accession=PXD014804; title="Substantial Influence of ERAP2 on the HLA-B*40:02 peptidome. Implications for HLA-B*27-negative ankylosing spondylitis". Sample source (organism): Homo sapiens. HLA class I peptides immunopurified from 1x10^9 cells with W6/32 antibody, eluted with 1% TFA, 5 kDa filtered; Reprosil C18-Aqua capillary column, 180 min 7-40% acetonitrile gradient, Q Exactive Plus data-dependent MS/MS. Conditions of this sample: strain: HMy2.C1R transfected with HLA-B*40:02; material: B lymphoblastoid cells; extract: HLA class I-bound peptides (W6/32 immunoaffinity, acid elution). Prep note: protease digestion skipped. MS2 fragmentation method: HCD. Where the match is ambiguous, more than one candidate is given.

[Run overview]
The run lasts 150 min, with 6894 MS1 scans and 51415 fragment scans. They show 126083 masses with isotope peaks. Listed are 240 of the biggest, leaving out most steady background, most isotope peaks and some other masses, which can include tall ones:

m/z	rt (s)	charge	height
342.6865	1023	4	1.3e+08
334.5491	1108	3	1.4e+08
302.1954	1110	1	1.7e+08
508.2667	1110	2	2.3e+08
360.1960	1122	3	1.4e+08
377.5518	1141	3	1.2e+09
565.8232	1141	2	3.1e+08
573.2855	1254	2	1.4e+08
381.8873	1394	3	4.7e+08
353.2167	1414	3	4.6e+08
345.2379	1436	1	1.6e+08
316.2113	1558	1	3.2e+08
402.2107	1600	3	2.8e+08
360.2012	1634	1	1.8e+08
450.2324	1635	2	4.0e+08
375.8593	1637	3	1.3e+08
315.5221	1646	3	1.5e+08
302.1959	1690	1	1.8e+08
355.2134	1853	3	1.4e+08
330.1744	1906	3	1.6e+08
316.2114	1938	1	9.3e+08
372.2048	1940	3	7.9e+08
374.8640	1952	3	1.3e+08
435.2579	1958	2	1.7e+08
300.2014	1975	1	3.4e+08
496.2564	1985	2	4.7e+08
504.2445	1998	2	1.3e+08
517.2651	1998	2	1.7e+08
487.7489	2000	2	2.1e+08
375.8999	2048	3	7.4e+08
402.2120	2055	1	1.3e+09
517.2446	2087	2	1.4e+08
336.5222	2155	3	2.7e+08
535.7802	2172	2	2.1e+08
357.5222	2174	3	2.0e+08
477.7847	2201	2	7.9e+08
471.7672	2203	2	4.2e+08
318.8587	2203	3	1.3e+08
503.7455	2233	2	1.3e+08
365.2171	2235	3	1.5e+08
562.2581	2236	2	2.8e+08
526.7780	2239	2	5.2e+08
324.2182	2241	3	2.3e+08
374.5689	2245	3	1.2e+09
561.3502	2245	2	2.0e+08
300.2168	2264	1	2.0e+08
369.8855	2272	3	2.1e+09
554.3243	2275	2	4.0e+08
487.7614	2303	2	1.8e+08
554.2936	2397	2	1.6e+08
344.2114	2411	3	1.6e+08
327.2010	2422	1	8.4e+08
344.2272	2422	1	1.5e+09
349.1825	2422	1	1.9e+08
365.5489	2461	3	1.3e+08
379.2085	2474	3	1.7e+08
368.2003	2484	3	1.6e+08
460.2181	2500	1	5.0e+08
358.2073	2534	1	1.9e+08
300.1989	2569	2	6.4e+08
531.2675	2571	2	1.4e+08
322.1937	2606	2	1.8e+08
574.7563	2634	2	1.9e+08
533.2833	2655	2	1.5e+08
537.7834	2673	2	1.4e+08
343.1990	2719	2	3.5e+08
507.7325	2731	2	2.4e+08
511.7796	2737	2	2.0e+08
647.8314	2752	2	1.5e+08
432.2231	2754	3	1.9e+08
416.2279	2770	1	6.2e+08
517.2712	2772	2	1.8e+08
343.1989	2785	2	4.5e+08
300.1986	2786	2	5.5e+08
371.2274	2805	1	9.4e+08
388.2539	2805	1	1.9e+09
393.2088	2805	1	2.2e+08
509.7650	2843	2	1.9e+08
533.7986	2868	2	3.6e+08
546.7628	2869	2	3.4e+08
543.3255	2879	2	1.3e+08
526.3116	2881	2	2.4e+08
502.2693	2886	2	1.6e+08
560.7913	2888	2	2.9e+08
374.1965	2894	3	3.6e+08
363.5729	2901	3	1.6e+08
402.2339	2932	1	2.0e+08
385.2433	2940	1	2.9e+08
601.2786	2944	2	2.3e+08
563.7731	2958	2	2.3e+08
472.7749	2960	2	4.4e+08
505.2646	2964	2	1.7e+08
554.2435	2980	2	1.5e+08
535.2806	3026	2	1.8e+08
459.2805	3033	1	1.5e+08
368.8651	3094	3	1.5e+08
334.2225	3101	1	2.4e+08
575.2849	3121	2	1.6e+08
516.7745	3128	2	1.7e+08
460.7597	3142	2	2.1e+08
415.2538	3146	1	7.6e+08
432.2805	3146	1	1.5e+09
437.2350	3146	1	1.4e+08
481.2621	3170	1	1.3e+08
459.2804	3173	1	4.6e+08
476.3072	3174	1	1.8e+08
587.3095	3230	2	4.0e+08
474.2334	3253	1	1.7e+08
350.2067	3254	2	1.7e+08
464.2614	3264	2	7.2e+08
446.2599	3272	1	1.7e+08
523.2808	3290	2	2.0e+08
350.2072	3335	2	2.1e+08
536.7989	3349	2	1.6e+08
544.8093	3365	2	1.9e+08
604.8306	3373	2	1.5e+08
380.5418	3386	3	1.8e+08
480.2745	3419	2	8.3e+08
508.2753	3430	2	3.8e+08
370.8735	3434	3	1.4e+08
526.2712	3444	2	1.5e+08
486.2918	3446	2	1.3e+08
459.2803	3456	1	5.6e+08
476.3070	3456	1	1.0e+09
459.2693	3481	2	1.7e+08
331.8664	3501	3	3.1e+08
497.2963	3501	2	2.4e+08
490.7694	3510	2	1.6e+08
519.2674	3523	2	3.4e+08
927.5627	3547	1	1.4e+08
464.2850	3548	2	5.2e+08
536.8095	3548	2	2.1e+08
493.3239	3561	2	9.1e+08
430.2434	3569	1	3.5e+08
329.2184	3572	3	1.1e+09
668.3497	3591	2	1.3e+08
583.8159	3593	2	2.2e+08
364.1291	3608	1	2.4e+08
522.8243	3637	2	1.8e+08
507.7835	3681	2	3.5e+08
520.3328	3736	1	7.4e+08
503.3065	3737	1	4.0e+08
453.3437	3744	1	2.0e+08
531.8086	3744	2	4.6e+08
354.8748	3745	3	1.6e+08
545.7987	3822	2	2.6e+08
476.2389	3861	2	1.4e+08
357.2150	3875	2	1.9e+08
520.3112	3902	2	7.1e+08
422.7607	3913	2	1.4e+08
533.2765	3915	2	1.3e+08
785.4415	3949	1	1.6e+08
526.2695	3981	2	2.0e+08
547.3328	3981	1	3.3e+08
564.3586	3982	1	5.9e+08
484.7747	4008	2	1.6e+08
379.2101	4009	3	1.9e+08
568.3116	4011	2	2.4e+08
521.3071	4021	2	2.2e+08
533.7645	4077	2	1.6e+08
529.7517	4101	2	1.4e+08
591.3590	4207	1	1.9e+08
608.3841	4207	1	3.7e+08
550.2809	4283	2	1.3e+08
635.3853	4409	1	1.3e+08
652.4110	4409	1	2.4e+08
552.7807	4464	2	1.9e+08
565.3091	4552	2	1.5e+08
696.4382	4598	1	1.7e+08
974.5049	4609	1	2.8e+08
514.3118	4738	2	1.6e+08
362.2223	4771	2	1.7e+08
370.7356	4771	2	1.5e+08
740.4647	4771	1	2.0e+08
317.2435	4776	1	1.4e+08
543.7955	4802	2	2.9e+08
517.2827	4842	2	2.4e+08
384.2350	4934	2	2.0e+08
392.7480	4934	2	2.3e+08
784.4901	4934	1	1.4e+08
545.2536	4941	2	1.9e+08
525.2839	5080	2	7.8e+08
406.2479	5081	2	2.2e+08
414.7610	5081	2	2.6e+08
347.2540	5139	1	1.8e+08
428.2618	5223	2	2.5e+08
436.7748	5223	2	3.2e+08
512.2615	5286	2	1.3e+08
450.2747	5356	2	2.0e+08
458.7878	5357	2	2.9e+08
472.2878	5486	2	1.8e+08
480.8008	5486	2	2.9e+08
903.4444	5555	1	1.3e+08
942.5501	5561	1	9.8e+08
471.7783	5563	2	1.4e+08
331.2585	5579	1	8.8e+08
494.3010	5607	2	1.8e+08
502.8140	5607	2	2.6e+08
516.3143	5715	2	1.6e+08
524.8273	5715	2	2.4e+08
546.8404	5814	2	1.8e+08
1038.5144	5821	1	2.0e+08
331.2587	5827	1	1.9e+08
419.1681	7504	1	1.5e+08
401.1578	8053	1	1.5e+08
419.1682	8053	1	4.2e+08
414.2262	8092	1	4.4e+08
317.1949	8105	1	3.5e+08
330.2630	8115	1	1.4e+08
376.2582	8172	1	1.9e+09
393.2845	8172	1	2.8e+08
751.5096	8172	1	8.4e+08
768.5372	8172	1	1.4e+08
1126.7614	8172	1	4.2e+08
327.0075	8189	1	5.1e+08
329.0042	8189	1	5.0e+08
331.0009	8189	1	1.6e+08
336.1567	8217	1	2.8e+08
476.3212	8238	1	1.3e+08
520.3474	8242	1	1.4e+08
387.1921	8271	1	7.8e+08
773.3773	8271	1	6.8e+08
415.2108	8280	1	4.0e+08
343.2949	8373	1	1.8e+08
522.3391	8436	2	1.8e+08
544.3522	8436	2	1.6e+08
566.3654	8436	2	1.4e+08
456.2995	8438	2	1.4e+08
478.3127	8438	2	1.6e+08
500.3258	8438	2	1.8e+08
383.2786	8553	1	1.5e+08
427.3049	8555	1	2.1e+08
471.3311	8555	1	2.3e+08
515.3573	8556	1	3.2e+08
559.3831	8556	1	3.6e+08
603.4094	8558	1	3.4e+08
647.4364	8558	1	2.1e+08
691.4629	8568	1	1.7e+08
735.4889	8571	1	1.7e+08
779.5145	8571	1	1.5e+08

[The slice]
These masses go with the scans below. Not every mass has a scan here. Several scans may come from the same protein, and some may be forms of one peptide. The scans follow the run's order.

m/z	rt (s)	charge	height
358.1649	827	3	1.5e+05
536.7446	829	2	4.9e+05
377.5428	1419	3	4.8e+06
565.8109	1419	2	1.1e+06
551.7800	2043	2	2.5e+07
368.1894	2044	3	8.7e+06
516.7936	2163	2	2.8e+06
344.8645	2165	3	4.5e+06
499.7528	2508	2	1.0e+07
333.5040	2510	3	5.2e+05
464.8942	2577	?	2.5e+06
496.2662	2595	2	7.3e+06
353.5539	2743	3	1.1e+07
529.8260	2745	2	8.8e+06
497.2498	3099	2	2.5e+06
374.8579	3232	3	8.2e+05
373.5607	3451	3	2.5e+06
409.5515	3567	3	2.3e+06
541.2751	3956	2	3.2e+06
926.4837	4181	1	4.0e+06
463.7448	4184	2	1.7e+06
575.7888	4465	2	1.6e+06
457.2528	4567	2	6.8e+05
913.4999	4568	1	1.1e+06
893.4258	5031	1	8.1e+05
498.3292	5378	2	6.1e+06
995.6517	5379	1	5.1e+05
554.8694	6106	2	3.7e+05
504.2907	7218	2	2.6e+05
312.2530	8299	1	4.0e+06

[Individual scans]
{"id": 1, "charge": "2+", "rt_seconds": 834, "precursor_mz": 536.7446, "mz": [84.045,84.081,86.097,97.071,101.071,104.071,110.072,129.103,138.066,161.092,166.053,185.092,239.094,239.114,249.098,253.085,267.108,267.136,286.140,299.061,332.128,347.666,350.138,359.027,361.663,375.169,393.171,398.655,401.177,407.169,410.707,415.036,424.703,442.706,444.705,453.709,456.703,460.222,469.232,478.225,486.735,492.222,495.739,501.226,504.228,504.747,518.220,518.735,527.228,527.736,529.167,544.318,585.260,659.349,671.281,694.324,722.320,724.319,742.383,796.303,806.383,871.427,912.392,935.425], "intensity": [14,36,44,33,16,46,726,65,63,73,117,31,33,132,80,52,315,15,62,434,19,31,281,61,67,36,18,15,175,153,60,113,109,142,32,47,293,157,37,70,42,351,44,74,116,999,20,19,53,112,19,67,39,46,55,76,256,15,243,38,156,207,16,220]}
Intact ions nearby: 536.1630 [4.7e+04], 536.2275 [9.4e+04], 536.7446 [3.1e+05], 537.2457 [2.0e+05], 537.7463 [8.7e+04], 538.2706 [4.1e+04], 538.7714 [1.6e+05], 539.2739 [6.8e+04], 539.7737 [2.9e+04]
Potential peptides: {"HEM[Oxidation]DRQVAA": 0.99}
Peaks accounted for:
- Imm-E-H2O, 84.045
- Imm-Q, 101.071
- Imm-H, 110.072
- y2, 161.092
- a2, 239.114
- b2-H2O, 249.098
- b2, 267.108
- b6-NH3^2, 398.655
- b6^2, 407.169
- b7^2, 456.703
- b8^2, 492.222
- parent-CH4SO^2, 504.747
- parent-H2O^2, 527.736
- b4, 529.167
- y5, 544.318
- y6, 659.349
- y7-CH4SO, 742.383
- b6-NH3, 796.303
- y7, 806.383
- y8-CH4SO, 871.427
- b7, 912.392
- y8, 935.425

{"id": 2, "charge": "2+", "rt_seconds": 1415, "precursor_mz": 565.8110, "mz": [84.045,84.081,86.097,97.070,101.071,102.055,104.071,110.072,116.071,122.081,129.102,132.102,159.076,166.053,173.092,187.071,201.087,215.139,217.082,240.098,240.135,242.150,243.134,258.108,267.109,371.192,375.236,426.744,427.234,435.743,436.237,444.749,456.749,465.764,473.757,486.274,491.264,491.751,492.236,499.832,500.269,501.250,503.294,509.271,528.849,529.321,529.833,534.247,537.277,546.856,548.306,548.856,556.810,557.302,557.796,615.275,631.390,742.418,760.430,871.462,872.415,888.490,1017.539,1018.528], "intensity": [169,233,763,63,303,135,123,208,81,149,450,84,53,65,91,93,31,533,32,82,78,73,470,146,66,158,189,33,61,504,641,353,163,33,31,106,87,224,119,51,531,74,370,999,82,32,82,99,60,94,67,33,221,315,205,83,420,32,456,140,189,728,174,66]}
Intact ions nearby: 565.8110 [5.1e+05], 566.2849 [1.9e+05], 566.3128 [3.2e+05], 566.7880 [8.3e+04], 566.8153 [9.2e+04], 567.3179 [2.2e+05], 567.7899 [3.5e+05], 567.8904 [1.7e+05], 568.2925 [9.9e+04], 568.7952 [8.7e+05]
Potential peptides: {"IEQEKQRSL": 0.98}
Peaks accounted for:
- Imm-E-H2O, 84.045
- Imm-K-NH3, 84.081
- Imm-L/I, 86.097
- Imm-Q, 101.071
- Imm-E, 102.055
- y1, 132.102
- a2, 215.139
- EQ-H2O internal, 240.098
- b2, 243.134
- EQ internal, 258.108
- b3, 371.192
- y3, 375.236
- y7-H2O^2, 435.743
- y7-NH3^2, 436.237
- y7^2, 444.749
- b7^2, 456.749
- b8-H2O^2, 491.264
- b8-NH3^2, 491.751
- b8^2, 500.269
- y4, 503.294
- y8^2, 509.271
- parent-H2O^2, 556.810
- parent-NH3^2, 557.302
- y5, 631.390
- y6-H2O, 742.418
- y6, 760.430
- y7-NH3, 871.462
- y7, 888.490
- y8, 1017.539

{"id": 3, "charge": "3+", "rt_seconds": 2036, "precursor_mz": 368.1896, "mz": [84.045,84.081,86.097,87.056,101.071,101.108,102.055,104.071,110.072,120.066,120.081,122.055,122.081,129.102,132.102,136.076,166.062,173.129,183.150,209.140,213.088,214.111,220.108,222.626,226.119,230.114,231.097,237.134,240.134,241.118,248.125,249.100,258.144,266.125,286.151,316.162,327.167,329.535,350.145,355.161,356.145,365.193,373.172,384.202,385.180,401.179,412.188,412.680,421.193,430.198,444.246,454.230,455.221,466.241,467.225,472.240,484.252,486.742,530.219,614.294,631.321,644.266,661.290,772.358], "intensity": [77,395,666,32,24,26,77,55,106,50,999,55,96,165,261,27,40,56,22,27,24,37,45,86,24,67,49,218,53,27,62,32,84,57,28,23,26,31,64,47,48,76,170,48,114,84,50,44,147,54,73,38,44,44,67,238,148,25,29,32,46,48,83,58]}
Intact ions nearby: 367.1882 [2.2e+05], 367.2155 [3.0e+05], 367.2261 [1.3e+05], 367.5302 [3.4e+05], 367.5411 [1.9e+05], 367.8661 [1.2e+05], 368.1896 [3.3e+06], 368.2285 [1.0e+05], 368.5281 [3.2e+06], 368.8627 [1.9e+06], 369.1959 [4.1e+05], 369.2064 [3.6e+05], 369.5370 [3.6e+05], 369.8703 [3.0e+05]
Potential peptides: {"KEDVFVHQT": 0.99}
Peaks accounted for:
- Imm-E-H2O, 84.045
- Imm-K-NH3, 84.081
- Imm-Q, 101.071
- a1, 101.108
- y1-H2O, 102.055
- Imm-H, 110.072
- y1, 120.066
- Imm-F, 120.081
- VH-CO internal, 209.140
- y2-H2O, 230.114
- y2-NH3, 231.097
- VH internal, 237.134
- b2-H2O, 240.134
- b2-NH3, 241.118
- y2, 248.125
- b2, 258.144
- HQ internal, 266.125
- y5^2, 316.162
- b3-H2O, 355.161
- b3-NH3, 356.145
- VHQ internal, 365.193
- b3, 373.172
- FVH internal, 384.202
- y3, 385.180
- a4, 444.246
- b4-H2O, 454.230
- b4-NH3, 455.221
- y4-H2O, 466.241
- y4-NH3, 467.225
- b4, 472.240
- y4, 484.252
- y5-NH3, 614.294
- y5, 631.321
Looks chimeric with: REDENKSIL (3+, m/z 368.53): y1 132.102, b2 286.151, b3 401.179, b4 530.219, b5 644.266, b6 772.358

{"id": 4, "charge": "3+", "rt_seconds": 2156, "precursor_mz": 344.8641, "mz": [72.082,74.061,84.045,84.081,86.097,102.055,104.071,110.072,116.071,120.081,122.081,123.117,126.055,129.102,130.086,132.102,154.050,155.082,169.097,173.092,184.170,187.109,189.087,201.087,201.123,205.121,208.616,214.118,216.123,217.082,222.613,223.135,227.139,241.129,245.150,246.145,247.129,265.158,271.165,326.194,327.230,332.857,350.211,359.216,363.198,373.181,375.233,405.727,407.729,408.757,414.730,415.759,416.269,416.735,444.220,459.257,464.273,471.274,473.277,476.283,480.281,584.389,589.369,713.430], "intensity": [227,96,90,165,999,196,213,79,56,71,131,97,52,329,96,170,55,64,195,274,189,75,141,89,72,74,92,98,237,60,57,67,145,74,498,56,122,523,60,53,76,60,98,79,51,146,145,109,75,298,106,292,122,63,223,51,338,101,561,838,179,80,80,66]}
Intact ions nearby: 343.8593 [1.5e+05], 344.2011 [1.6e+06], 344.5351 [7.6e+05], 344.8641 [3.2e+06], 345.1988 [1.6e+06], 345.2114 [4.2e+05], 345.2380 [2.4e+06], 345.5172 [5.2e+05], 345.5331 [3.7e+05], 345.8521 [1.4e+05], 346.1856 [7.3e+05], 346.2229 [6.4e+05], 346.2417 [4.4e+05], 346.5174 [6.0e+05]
Potential peptides: {"SERALTRSL": 0.99}
Peaks accounted for:
- Imm-T, 74.061
- Imm-E-H2O, 84.045
- Imm-L/I, 86.097
- Imm-E, 102.055
- y1, 132.102
- a2, 189.087
- y2-H2O, 201.123
- b2, 217.082
- b4^2, 222.613
- b3, 373.181
- y3, 375.233
- b7^2, 407.729
- y7^2, 408.757
- b4, 444.220
- y4-NH3, 459.257
- y8-H2O^2, 464.273
- y8^2, 473.277
- y4, 476.283
- y5, 589.369

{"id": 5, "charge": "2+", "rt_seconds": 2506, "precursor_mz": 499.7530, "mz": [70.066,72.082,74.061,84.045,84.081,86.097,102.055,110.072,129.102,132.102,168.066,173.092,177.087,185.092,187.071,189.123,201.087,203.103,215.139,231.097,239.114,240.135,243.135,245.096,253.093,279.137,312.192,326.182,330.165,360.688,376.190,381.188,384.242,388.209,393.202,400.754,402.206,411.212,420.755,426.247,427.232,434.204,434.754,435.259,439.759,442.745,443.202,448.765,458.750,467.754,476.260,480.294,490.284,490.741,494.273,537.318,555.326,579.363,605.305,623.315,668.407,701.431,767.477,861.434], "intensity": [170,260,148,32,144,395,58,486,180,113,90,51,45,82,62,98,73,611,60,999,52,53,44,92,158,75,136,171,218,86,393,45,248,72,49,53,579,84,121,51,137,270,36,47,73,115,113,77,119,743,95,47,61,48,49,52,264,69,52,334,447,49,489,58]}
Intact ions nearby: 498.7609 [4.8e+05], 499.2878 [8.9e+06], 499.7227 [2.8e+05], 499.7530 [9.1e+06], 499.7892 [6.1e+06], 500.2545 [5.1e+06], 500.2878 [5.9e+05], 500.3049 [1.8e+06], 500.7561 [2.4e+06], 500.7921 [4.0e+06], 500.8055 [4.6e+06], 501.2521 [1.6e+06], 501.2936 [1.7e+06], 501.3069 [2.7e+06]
Potential peptides: {"HDKIEPM[Oxidation]L": 0.99}
Peaks accounted for:
- Imm-P, 70.066
- Imm-E-H2O, 84.045
- Imm-K-NH3, 84.081
- Imm-L/I, 86.097
- Imm-E, 102.055
- Imm-H, 110.072
- y1, 132.102
- y2-CH4SO, 215.139
- b2, 253.093
- y2, 279.137
- y3-CH4SO, 312.192
- b6^2, 360.688
- y3, 376.190
- b3, 381.188
- b7^2, 434.204
- parent-CH4SO^2, 467.754
- b4-H2O, 476.260
- parent-H2O^2, 490.741
- b4, 494.273
- b5-H2O, 605.305
- b5, 623.315
- y7, 861.434
Looks chimeric with: TEVLKTHGL (2+, m/z 499.29): y2 189.123, b2 231.097, y3 326.182, b3 330.165, y4 427.232, y5 555.326, y6 668.407, y7 767.477

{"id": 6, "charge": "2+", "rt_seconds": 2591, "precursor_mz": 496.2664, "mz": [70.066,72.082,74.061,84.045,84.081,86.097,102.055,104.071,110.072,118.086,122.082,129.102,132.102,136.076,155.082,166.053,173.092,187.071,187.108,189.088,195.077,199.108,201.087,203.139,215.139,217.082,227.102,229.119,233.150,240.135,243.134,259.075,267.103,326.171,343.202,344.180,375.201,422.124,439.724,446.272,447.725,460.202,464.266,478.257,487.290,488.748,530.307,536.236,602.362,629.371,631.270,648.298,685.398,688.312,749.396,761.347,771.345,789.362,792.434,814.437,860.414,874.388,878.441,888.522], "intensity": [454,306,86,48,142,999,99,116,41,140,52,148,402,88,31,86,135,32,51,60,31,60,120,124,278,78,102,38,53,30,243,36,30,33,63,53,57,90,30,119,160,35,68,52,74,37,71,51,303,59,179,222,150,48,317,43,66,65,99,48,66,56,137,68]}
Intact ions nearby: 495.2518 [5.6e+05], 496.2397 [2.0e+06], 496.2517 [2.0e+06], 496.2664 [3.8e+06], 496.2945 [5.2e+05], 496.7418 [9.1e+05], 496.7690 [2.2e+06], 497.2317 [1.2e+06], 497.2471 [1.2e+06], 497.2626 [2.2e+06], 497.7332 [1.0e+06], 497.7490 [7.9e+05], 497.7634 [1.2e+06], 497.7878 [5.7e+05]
Potential peptides: {"IEM[Oxidation]GVRTGL": 0.98}
Peaks accounted for:
- Imm-V, 72.082
- Imm-T, 74.061
- Imm-E-H2O, 84.045
- Imm-L/I, 86.097
- Imm-E, 102.055
- y1, 132.102
- a2, 215.139
- b2, 243.134
- b3-CH4SO, 326.171
- y7-CH4SO^2, 343.202
- y7^2, 375.201
- y8^2, 439.724
- y4, 446.272
- parent-CH4SO^2, 464.266
- y6, 602.362
- y7-CH4SO, 685.398
- y7, 749.396
- y8-CH4SO, 814.437
- y8, 878.441

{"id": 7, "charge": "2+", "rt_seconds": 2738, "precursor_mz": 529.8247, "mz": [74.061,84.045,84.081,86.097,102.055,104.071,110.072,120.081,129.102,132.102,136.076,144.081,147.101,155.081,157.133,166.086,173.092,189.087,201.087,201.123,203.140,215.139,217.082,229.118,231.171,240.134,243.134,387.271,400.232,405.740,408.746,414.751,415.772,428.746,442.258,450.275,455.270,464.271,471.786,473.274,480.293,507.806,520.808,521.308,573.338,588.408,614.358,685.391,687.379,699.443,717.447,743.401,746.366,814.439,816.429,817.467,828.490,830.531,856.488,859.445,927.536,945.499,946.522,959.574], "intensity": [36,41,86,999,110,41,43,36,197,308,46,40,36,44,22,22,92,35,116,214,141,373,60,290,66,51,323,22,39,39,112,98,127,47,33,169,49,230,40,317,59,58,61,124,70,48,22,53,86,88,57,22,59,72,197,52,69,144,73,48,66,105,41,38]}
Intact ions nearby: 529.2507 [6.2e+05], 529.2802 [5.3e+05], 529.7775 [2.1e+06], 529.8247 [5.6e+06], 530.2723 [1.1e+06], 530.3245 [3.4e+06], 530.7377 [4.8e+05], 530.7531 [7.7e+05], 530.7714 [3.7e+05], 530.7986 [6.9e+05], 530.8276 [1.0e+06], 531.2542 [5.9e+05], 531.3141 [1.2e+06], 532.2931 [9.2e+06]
Potential peptides: {"VEIEKTKVL": 0.99}
Peaks accounted for:
- Imm-T, 74.061
- Imm-E-H2O, 84.045
- Imm-K-NH3, 84.081
- Imm-L/I, 86.097
- Imm-E, 102.055
- y1, 132.102
- a2, 201.123
- EI-CO internal, 215.139
- b2, 229.118
- y2, 231.171
- EI internal, 243.134
- b7-H2O^2, 405.740
- b7^2, 414.751
- y7^2, 415.772
- b8-H2O^2, 455.270
- b8^2, 464.271
- y8-NH3^2, 471.786
- y8^2, 480.293
- parent-NH3^2, 521.308
- y5, 588.408
- y6-H2O, 699.443
- y6, 717.447
- b7, 828.490
- y7, 830.531
- b8, 927.536
- y8, 959.574

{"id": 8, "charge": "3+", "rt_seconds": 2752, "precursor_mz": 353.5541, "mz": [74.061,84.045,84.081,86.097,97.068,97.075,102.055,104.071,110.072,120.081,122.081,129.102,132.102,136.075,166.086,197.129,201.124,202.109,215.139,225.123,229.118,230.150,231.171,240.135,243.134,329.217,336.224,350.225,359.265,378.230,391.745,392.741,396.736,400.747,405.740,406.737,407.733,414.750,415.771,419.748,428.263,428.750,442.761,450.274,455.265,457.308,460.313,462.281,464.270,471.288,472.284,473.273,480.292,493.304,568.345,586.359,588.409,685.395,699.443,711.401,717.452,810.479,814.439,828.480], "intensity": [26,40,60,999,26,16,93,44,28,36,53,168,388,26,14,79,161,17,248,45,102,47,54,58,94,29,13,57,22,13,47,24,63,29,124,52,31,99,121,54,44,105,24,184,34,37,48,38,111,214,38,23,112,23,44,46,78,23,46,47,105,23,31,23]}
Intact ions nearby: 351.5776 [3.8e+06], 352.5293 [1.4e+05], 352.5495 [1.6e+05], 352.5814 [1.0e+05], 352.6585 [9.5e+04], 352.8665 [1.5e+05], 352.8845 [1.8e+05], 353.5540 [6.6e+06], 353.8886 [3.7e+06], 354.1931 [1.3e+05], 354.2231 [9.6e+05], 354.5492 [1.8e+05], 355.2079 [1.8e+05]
The same neutral mass as scan 7, in a different charge state and at about the same time. The peaks in common include scan 7's b7, b7^2, y1, y2, y5, y6, y7^2 and y8^2.
Potential peptides: {"VEIEKTKVL": 0.99}
Peaks accounted for:
- Imm-T, 74.061
- Imm-E-H2O, 84.045
- Imm-K-NH3, 84.081
- Imm-L/I, 86.097
- Imm-E, 102.055
- y1, 132.102
- a2, 201.124
- EI-CO internal, 215.139
- EI-H2O internal, 225.123
- b2, 229.118
- KT internal, 230.150
- y2, 231.171
- EI internal, 243.134
- TKV internal, 329.217
- y6-H2O^2, 350.225
- y3, 359.265
- b7-H2O^2, 405.740
- b7^2, 414.750
- y7^2, 415.771
- y4, 460.313
- y8-H2O^2, 471.288
- y8^2, 480.292
- y5, 588.409
- y6-H2O, 699.443
- y6, 717.452
- b7-H2O, 810.479
- b7, 828.480

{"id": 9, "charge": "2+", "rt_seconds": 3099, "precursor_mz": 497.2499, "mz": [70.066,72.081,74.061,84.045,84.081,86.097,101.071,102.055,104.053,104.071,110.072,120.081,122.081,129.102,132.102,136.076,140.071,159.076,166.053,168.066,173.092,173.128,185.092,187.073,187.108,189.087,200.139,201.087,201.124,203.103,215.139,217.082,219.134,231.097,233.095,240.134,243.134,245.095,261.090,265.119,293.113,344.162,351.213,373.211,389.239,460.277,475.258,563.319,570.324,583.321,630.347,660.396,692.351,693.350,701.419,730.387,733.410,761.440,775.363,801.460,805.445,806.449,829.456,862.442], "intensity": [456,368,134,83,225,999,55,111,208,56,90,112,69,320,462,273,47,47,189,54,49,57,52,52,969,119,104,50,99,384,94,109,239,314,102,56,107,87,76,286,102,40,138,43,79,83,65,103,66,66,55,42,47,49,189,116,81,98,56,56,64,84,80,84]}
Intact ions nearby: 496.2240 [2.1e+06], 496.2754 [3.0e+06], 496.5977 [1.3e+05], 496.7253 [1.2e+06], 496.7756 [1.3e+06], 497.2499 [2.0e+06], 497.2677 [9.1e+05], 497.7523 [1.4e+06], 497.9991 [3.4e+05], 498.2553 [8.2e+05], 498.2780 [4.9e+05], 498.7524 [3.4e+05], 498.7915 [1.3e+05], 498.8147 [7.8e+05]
Potential peptides: {"MEEKGSISL": 0.90}
Peaks accounted for:
- Imm-E-H2O, 84.045
- Imm-K-NH3, 84.081
- Imm-L/I, 86.097
- Imm-E, 102.055
- Imm-M, 104.053
- y1, 132.102
- y2-H2O, 201.124
- y2, 219.134
- a2, 233.095
- b2, 261.090
- y7, 733.410
- b7, 775.363
Looks chimeric with: TETSIAKEL (2+, m/z 496.27): b2 231.097, y3 389.239, y4 460.277, y6 660.396, y7 761.440

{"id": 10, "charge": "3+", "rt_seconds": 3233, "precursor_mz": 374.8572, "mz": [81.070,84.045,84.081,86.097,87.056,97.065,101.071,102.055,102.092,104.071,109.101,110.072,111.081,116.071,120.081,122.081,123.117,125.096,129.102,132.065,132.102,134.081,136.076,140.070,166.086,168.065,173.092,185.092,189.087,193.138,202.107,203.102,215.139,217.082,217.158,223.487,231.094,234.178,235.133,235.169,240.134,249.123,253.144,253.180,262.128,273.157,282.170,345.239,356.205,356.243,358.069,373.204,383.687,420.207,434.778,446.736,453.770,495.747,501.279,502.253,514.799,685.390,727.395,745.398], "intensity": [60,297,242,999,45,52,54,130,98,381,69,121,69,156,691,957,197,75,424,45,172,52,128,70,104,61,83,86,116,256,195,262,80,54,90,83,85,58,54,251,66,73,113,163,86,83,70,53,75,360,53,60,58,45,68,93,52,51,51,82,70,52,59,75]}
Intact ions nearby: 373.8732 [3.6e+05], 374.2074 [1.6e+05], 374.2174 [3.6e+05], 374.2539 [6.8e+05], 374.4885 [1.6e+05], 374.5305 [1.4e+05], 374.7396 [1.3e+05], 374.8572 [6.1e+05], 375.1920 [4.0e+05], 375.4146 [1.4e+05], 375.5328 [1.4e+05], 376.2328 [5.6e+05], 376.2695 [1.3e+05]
Potential peptides: {"TEFSKLHNF": 0.90}
Peaks accounted for:
- Imm-E-H2O, 84.045
- Imm-K-NH3, 84.081
- Imm-L/I, 86.097
- Imm-N, 87.056
- Imm-E, 102.055
- Imm-H, 110.072
- Imm-F, 120.081
- y1, 166.086
- a2, 203.102
- b2, 231.094
- y6^2, 373.204
- y7^2, 446.736
- y8-H2O^2, 502.253
- y6, 745.398

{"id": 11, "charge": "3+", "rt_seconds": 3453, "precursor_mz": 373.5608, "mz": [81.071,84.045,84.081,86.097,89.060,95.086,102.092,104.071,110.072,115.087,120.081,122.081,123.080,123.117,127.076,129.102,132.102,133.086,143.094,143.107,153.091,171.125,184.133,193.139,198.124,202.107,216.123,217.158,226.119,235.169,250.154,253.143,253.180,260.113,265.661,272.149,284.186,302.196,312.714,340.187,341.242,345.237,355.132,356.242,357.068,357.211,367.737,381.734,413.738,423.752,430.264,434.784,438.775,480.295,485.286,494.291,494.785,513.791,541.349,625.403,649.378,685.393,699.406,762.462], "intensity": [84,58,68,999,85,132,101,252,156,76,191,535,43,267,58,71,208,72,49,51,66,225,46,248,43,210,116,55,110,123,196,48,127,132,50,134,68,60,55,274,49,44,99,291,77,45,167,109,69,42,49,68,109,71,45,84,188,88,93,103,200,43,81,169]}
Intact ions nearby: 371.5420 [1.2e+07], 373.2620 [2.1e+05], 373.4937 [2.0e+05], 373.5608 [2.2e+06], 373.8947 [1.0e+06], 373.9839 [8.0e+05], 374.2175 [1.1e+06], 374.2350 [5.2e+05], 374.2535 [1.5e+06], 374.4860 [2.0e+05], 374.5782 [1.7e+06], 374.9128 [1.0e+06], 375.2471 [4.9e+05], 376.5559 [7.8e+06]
Potential peptides: {"LERLIHPQL": 0.99}
Peaks accounted for:
- Imm-E-H2O, 84.045
- Imm-L/I, 86.097
- Imm-H, 110.072
- y1, 132.102
- y3-NH3, 340.187
- y3, 357.211
- b6^2, 381.734
- b7^2, 430.264
- y7^2, 438.775
- b8-H2O^2, 485.286
- b8^2, 494.291
- y8-NH3^2, 494.785
- b5, 625.403
- b6, 762.462

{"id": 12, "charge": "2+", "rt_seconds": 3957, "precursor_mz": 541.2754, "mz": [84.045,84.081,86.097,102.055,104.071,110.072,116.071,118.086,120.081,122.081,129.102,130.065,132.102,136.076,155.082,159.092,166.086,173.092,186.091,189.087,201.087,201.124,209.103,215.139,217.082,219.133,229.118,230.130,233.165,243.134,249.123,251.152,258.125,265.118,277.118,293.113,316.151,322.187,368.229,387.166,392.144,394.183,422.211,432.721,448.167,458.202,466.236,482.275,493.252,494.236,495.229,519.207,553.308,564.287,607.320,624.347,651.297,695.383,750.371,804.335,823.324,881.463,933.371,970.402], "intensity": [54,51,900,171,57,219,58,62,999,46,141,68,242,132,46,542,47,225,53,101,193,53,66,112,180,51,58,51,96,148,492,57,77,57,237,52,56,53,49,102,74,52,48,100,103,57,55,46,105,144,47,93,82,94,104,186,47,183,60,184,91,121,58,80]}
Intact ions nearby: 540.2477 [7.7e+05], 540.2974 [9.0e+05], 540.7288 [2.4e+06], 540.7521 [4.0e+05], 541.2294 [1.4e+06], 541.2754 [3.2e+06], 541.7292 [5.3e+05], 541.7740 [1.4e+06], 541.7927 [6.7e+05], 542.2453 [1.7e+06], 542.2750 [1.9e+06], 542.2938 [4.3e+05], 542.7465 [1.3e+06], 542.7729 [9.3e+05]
Potential peptides: {"AEWAAANHVL": 0.99}
Peaks accounted for:
- Imm-E-H2O, 84.045
- Imm-L/I, 86.097
- Imm-E, 102.055
- Imm-H, 110.072
- y1, 132.102
- Imm-W, 159.092
- a2, 173.092
- b2, 201.087
- y3, 368.229
- b3, 387.166
- AANH internal, 394.183
- ANHV internal, 422.211
- y8-NH3^2, 432.721
- b4, 458.202
- y4, 482.275
- y5, 553.308
- y6-NH3, 607.320
- y6, 624.347
- y7, 695.383
- y8, 881.463

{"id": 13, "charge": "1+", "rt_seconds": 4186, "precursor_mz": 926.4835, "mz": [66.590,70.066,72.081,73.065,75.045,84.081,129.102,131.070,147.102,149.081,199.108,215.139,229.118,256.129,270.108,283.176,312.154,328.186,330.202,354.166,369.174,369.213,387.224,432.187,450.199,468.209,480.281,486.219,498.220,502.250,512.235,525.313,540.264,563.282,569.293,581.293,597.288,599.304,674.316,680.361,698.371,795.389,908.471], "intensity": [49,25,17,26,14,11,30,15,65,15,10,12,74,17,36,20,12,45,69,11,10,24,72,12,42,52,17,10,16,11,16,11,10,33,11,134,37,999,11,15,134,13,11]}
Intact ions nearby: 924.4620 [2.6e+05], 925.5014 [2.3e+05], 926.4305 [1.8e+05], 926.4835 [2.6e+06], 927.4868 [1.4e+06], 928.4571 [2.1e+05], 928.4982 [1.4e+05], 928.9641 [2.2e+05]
Potential peptides: {"VEVPDGPTL": 0.99}
Peaks accounted for:
- Imm-P, 70.066
- Imm-V, 72.081
- PT internal, 199.108
- y2-H2O, 215.139
- b2, 229.118
- GPT internal, 256.129
- PDG internal, 270.108
- VPD internal, 312.154
- b3, 328.186
- y3, 330.202
- VPDG internal, 369.174
- y4-H2O, 369.213
- y4, 387.224
- PDGPT internal, 468.209
- y5, 502.250
- b5, 540.264
- a6, 569.293
- y6-H2O, 581.293
- b6, 597.288
- y6, 599.304
- y7-H2O, 680.361
- y7, 698.371
- b8, 795.389
- parent-H2O, 908.471

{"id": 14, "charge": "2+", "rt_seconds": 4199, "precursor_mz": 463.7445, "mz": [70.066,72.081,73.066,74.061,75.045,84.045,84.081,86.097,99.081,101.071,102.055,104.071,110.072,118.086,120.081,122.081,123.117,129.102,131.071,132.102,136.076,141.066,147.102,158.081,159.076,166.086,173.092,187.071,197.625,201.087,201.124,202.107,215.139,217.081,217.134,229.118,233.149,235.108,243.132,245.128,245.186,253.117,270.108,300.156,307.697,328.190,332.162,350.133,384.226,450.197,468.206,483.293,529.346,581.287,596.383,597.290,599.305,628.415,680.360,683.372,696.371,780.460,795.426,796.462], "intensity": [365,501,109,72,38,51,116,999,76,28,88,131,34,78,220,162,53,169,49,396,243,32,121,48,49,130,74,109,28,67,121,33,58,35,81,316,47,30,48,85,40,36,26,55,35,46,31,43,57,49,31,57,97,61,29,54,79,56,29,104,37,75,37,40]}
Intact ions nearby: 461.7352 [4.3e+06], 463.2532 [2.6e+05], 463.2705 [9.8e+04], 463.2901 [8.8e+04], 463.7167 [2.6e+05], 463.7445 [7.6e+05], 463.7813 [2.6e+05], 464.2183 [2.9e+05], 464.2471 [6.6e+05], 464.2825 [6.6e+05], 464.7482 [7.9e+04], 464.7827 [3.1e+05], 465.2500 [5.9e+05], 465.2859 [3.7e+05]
Same neutral mass as scan 13, at another charge and at about the same time. Recurring here: scan 13's b2, b3, b6 and y6.
Potential peptides: {"VEVPDGPTL": 0.99}
Peaks accounted for:
- Imm-P, 70.066
- Imm-V, 72.081
- Imm-T, 74.061
- Imm-E-H2O, 84.045
- Imm-L/I, 86.097
- Imm-E, 102.055
- y1, 132.102
- a2, 201.124
- y2-H2O, 215.139
- b2, 229.118
- y2, 233.149
- PDG internal, 270.108
- b3, 328.190
- b6, 597.290
- y6, 599.305
- y7-H2O, 680.360

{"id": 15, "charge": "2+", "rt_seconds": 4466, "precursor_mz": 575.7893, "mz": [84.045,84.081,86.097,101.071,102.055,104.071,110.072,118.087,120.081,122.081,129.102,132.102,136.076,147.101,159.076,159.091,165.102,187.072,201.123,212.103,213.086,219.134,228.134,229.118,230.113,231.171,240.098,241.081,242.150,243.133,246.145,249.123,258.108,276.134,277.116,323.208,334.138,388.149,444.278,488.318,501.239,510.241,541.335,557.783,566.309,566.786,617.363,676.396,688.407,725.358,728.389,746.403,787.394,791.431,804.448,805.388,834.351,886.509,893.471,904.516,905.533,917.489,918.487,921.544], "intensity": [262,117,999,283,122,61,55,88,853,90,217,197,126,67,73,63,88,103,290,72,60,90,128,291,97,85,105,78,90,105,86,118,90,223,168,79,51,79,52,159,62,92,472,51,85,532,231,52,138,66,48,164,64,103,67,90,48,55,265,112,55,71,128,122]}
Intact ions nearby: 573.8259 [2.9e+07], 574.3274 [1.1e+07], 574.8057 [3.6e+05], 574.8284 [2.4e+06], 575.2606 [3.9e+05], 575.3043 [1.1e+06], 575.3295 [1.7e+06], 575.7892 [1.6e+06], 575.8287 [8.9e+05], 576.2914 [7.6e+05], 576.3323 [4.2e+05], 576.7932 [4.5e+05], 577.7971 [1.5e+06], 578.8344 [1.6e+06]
Potential peptides: {"QEFEESLRL": 0.99}
Peaks accounted for:
- Imm-E-H2O, 84.045
- Imm-L/I, 86.097
- a1, 101.071
- Imm-E, 102.055
- Imm-F, 120.081
- y1, 132.102
- SL internal, 201.123
- a2, 230.113
- b2-H2O, 240.098
- b2-NH3, 241.081
- EF-CO internal, 249.123
- b2, 258.108
- EF internal, 277.116
- b3-NH3, 388.149
- y4, 488.318
- b8-H2O^2, 501.239
- b8^2, 510.241
- parent-H2O^2, 566.786
- y5, 617.363
- y6-H2O, 728.389
- y6, 746.403
- y7, 893.471

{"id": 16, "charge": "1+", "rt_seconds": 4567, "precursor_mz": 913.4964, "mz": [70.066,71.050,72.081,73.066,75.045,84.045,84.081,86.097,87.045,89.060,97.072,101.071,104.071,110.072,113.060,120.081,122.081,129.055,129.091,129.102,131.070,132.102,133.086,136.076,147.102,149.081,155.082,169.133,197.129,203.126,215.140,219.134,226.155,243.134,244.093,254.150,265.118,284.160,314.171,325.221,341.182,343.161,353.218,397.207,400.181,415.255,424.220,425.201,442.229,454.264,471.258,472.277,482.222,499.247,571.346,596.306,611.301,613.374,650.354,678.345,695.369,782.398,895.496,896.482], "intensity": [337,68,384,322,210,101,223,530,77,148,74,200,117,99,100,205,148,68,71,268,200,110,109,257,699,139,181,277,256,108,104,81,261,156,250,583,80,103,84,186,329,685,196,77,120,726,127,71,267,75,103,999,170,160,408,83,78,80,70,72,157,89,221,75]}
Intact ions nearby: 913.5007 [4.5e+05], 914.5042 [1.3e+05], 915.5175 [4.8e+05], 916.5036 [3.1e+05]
Potential peptides: {"QDVVGPVSL": 0.99}
Peaks accounted for:
- Imm-P, 70.066
- Imm-V, 72.081
- Imm-Q-NH3, 84.045
- Imm-L/I, 86.097
- a1, 101.071
- y1, 132.102
- GP internal, 155.082
- PV-CO internal, 169.133
- PV internal, 197.129
- y2, 219.134
- b2, 244.093
- VGP internal, 254.150
- PVS internal, 284.160
- DVV internal, 314.171
- GPVS internal, 341.182
- b3, 343.161
- VVGP internal, 353.218
- y4, 415.255
- b4-H2O, 424.220
- b4-NH3, 425.201
- b4, 442.229
- y5-H2O, 454.264
- a5, 471.258
- y5, 472.277
- b5-NH3, 482.222
- b5, 499.247
- y6, 571.346
- b6, 596.306
- b7-NH3, 678.345
- b7, 695.369
- b8, 782.398
- parent-H2O, 895.496

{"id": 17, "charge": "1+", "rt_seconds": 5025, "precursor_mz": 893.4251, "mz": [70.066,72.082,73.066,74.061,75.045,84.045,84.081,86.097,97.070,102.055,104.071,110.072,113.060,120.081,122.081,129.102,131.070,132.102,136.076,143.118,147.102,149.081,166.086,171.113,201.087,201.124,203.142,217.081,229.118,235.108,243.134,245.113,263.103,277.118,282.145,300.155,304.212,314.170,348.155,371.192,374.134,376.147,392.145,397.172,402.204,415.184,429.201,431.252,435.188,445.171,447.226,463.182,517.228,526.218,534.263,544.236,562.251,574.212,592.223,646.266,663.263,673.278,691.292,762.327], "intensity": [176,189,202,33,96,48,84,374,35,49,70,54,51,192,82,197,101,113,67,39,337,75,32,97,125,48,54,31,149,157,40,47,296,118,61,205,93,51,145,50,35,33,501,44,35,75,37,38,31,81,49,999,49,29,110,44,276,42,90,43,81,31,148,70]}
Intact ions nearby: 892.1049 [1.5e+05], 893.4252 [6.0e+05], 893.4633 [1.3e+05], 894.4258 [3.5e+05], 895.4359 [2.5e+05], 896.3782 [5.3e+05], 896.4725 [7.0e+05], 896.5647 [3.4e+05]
Potential peptides: {"DFEAVEAL": 0.90}
Peaks accounted for:
- Imm-V, 72.082
- Imm-E-H2O, 84.045
- Imm-L/I, 86.097
- Imm-E, 102.055
- Imm-F, 120.081
- y1, 132.102
- AV-CO internal, 143.118
- AV internal, 171.113
- EA internal, 201.087
- VE-CO internal, 201.124
- y2, 203.142
- VE internal, 229.118
- a2, 235.108
- b2, 263.103
- FE internal, 277.118
- EAV-H2O internal, 282.145
- EAV internal, 300.155
- y3-H2O, 314.170
- FEA internal, 348.155
- AVEA internal, 371.192
- b3, 392.145
- EAVE internal, 429.201
- y4, 431.252
- a4, 435.188
- b4-H2O, 445.171
- FEAV internal, 447.226
- b4, 463.182
- b5-H2O, 544.236
- b5, 562.251
- b6-H2O, 673.278
- b6, 691.292
- b7, 762.327

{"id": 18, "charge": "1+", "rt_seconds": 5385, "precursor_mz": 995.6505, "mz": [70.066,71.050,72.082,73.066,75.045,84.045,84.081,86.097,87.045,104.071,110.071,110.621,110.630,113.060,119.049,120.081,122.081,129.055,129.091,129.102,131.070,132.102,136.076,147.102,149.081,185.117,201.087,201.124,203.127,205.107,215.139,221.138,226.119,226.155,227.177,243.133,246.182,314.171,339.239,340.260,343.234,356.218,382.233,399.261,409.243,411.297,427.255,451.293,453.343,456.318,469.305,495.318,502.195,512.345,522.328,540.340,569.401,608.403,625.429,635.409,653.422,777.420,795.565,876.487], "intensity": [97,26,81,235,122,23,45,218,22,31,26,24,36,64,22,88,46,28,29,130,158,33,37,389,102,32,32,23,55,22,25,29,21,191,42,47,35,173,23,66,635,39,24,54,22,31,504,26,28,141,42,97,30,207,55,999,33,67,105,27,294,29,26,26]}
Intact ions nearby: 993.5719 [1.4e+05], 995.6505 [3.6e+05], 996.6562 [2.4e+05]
Potential peptides: {"AELLLIPKV": 0.99}
Peaks accounted for:
- Imm-P, 70.066
- Imm-V, 72.082
- Imm-E-H2O, 84.045
- Imm-K-NH3, 84.081
- Imm-L/I, 86.097
- b2, 201.087
- EL-CO internal, 215.139
- PK internal, 226.155
- LL internal, 227.177
- EL internal, 243.133
- y2, 246.182
- b3, 314.171
- IPK internal, 339.239
- LLL internal, 340.260
- y3, 343.234
- ELL internal, 356.218
- a4, 399.261
- b4-H2O, 409.243
- b4, 427.255
- LLLI internal, 453.343
- y4, 456.318
- ELLL internal, 469.305
- a5, 512.345
- b5-H2O, 522.328
- b5, 540.340
- y5, 569.401
- a6, 625.429
- b6-H2O, 635.409
- b6, 653.422
- y7, 795.565

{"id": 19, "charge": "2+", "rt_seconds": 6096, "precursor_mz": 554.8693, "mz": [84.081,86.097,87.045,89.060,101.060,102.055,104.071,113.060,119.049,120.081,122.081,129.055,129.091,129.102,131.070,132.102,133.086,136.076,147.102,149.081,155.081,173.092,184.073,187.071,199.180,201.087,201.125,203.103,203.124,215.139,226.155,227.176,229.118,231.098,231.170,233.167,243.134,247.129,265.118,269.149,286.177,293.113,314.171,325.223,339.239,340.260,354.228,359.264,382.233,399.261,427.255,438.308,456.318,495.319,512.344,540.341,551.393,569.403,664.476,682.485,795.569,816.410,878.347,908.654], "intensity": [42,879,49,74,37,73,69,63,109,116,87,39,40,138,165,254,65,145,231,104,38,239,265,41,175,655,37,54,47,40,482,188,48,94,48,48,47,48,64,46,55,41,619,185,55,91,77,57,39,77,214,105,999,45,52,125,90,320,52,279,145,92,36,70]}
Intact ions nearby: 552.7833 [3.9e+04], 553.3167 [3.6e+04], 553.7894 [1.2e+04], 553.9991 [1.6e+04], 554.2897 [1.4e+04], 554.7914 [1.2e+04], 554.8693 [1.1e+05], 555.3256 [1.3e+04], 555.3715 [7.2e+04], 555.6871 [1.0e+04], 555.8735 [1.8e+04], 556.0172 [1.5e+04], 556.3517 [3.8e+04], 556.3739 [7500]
Relative to scan 18, the neutral mass is about 113.08 Da heavier. The peaks in common include scan 18's b2, b3, b4 and b5. Moved by the same mass: that scan's y2 to 359.264 (y3 here), y3 to 456.318 (y4 here), y4 to 569.403 (y5 here), y5 to 682.485 (y6 here), y7 to 908.654 (y8 here).
Potential peptides: {"AELLLIPKVL": 0.99}
Peaks accounted for:
- Imm-K-NH3, 84.081
- Imm-L/I, 86.097
- Imm-E, 102.055
- y1, 132.102
- a2, 173.092
- LL-CO internal, 199.180
- b2, 201.087
- EL-CO internal, 215.139
- PK internal, 226.155
- LL internal, 227.176
- y2, 231.170
- EL internal, 243.134
- a3, 286.177
- b3, 314.171
- PKV internal, 325.223
- IPK internal, 339.239
- LLL internal, 340.260
- y3, 359.264
- a4, 399.261
- b4, 427.255
- y4-H2O, 438.308
- y4, 456.318
- a5, 512.344
- b5, 540.341
- y5, 569.403
- y6, 682.485
- y7, 795.569
- y8, 908.654

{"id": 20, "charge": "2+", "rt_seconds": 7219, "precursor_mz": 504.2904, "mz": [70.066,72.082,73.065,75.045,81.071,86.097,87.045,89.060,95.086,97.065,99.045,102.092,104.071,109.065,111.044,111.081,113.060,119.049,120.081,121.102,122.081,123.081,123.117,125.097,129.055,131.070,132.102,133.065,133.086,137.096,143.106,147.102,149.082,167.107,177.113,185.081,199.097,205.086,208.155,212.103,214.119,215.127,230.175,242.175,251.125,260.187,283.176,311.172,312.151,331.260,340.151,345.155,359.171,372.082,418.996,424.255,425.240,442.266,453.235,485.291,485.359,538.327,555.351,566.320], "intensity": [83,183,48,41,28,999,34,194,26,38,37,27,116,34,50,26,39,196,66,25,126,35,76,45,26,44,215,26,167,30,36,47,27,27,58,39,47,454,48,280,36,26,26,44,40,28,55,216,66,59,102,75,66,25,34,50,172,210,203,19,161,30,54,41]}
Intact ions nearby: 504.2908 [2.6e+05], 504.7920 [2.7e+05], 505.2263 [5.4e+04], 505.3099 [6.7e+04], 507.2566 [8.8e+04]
Potential peptides: {"[Gln->pyro-Glu]-QDILIPNVL": 0.95}
Peaks accounted for:
- Imm-P, 70.066
- Imm-V, 72.082
- Imm-L/I, 86.097
- y1, 132.102
- PNV internal, 311.172
- b3, 340.151
- y4-H2O, 424.255
- y4-NH3, 425.240
- y4, 442.266
- b4, 453.235
- y5-NH3, 538.327
- y5, 555.351
- b5, 566.320

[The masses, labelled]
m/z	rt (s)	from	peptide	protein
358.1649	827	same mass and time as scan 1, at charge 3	HEM[Oxidation]DRQVAA	HERC1
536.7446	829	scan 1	HEM[Oxidation]DRQVAA	HERC1
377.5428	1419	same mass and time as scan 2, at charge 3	IEQEKQRSL	AKAP13
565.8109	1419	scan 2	IEQEKQRSL	AKAP13
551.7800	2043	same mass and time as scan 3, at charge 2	KEDVFVHQT	YBX1 (or a close relative)
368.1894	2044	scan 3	KEDVFVHQT	YBX1 (or a close relative)
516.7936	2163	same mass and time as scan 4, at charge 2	SERALTRSL	AKAP13
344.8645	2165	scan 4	SERALTRSL	AKAP13
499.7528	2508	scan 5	HDKIEPM[Oxidation]L	MACF1
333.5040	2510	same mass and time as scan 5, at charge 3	HDKIEPM[Oxidation]L	MACF1
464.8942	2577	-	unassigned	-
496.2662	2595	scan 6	IEM[Oxidation]GVRTGL	HERC1
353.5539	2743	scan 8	VEIEKTKVL	MACF1
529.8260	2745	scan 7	VEIEKTKVL	MACF1
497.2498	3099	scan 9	MEEKGSISL	HERC1
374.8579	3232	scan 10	TEFSKLHNF	TRIM4
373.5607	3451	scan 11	LERLIHPQL	HPS1
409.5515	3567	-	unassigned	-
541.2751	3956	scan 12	AEWAAANHVL	HERC1
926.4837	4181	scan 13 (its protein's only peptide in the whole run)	VEVPDGPTL	AGTPBP1 (rests on one peptide)
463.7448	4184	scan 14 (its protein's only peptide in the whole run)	VEVPDGPTL	AGTPBP1 (rests on one peptide)
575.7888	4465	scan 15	QEFEESLRL	HPS1
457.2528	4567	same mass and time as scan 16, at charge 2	QDVVGPVSL	AKAP13
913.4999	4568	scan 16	QDVVGPVSL	AKAP13
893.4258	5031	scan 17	DFEAVEAL	KLF10
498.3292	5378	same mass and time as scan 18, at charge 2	AELLLIPKV	HERC1
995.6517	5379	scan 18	AELLLIPKV	HERC1
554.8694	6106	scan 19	AELLLIPKVL	HERC1
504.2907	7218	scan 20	[Gln->pyro-Glu]-QDILIPNVL	AKAP13
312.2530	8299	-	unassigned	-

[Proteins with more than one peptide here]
- Scans 1, 6, 9, 12, 18 and 19: 6 peptides of Probable E3 ubiquitin-protein ligase HERC1 (HERC1, Q15751). These scans cover residues 158-166, 1651-1659, 2529-2538, 3820-3829 and 4693-4701 of its 4861 residues.
- Scans 2, 4, 16 and 20: 4 peptides of A-kinase anchor protein 13 (AKAP13, Q12802). These scans cover residues 1113-1121, 2453-2461, 2554-2562 and 2569-2577 of its 2813 residues.
- Scans 5, 7 and 8: 2 peptides of Microtubule-actin cross-linking factor 1, isoforms 1/2/3/4/5 (MACF1, Q9UPN3). These scans cover residues 3478-3486 and 5897-5904 of its 7388 residues.
- Scans 11 and 15: 2 peptides of BLOC-3 complex member HPS1 (HPS1, Q92902). These scans cover residues 20-28 and 171-179 of its 700 residues.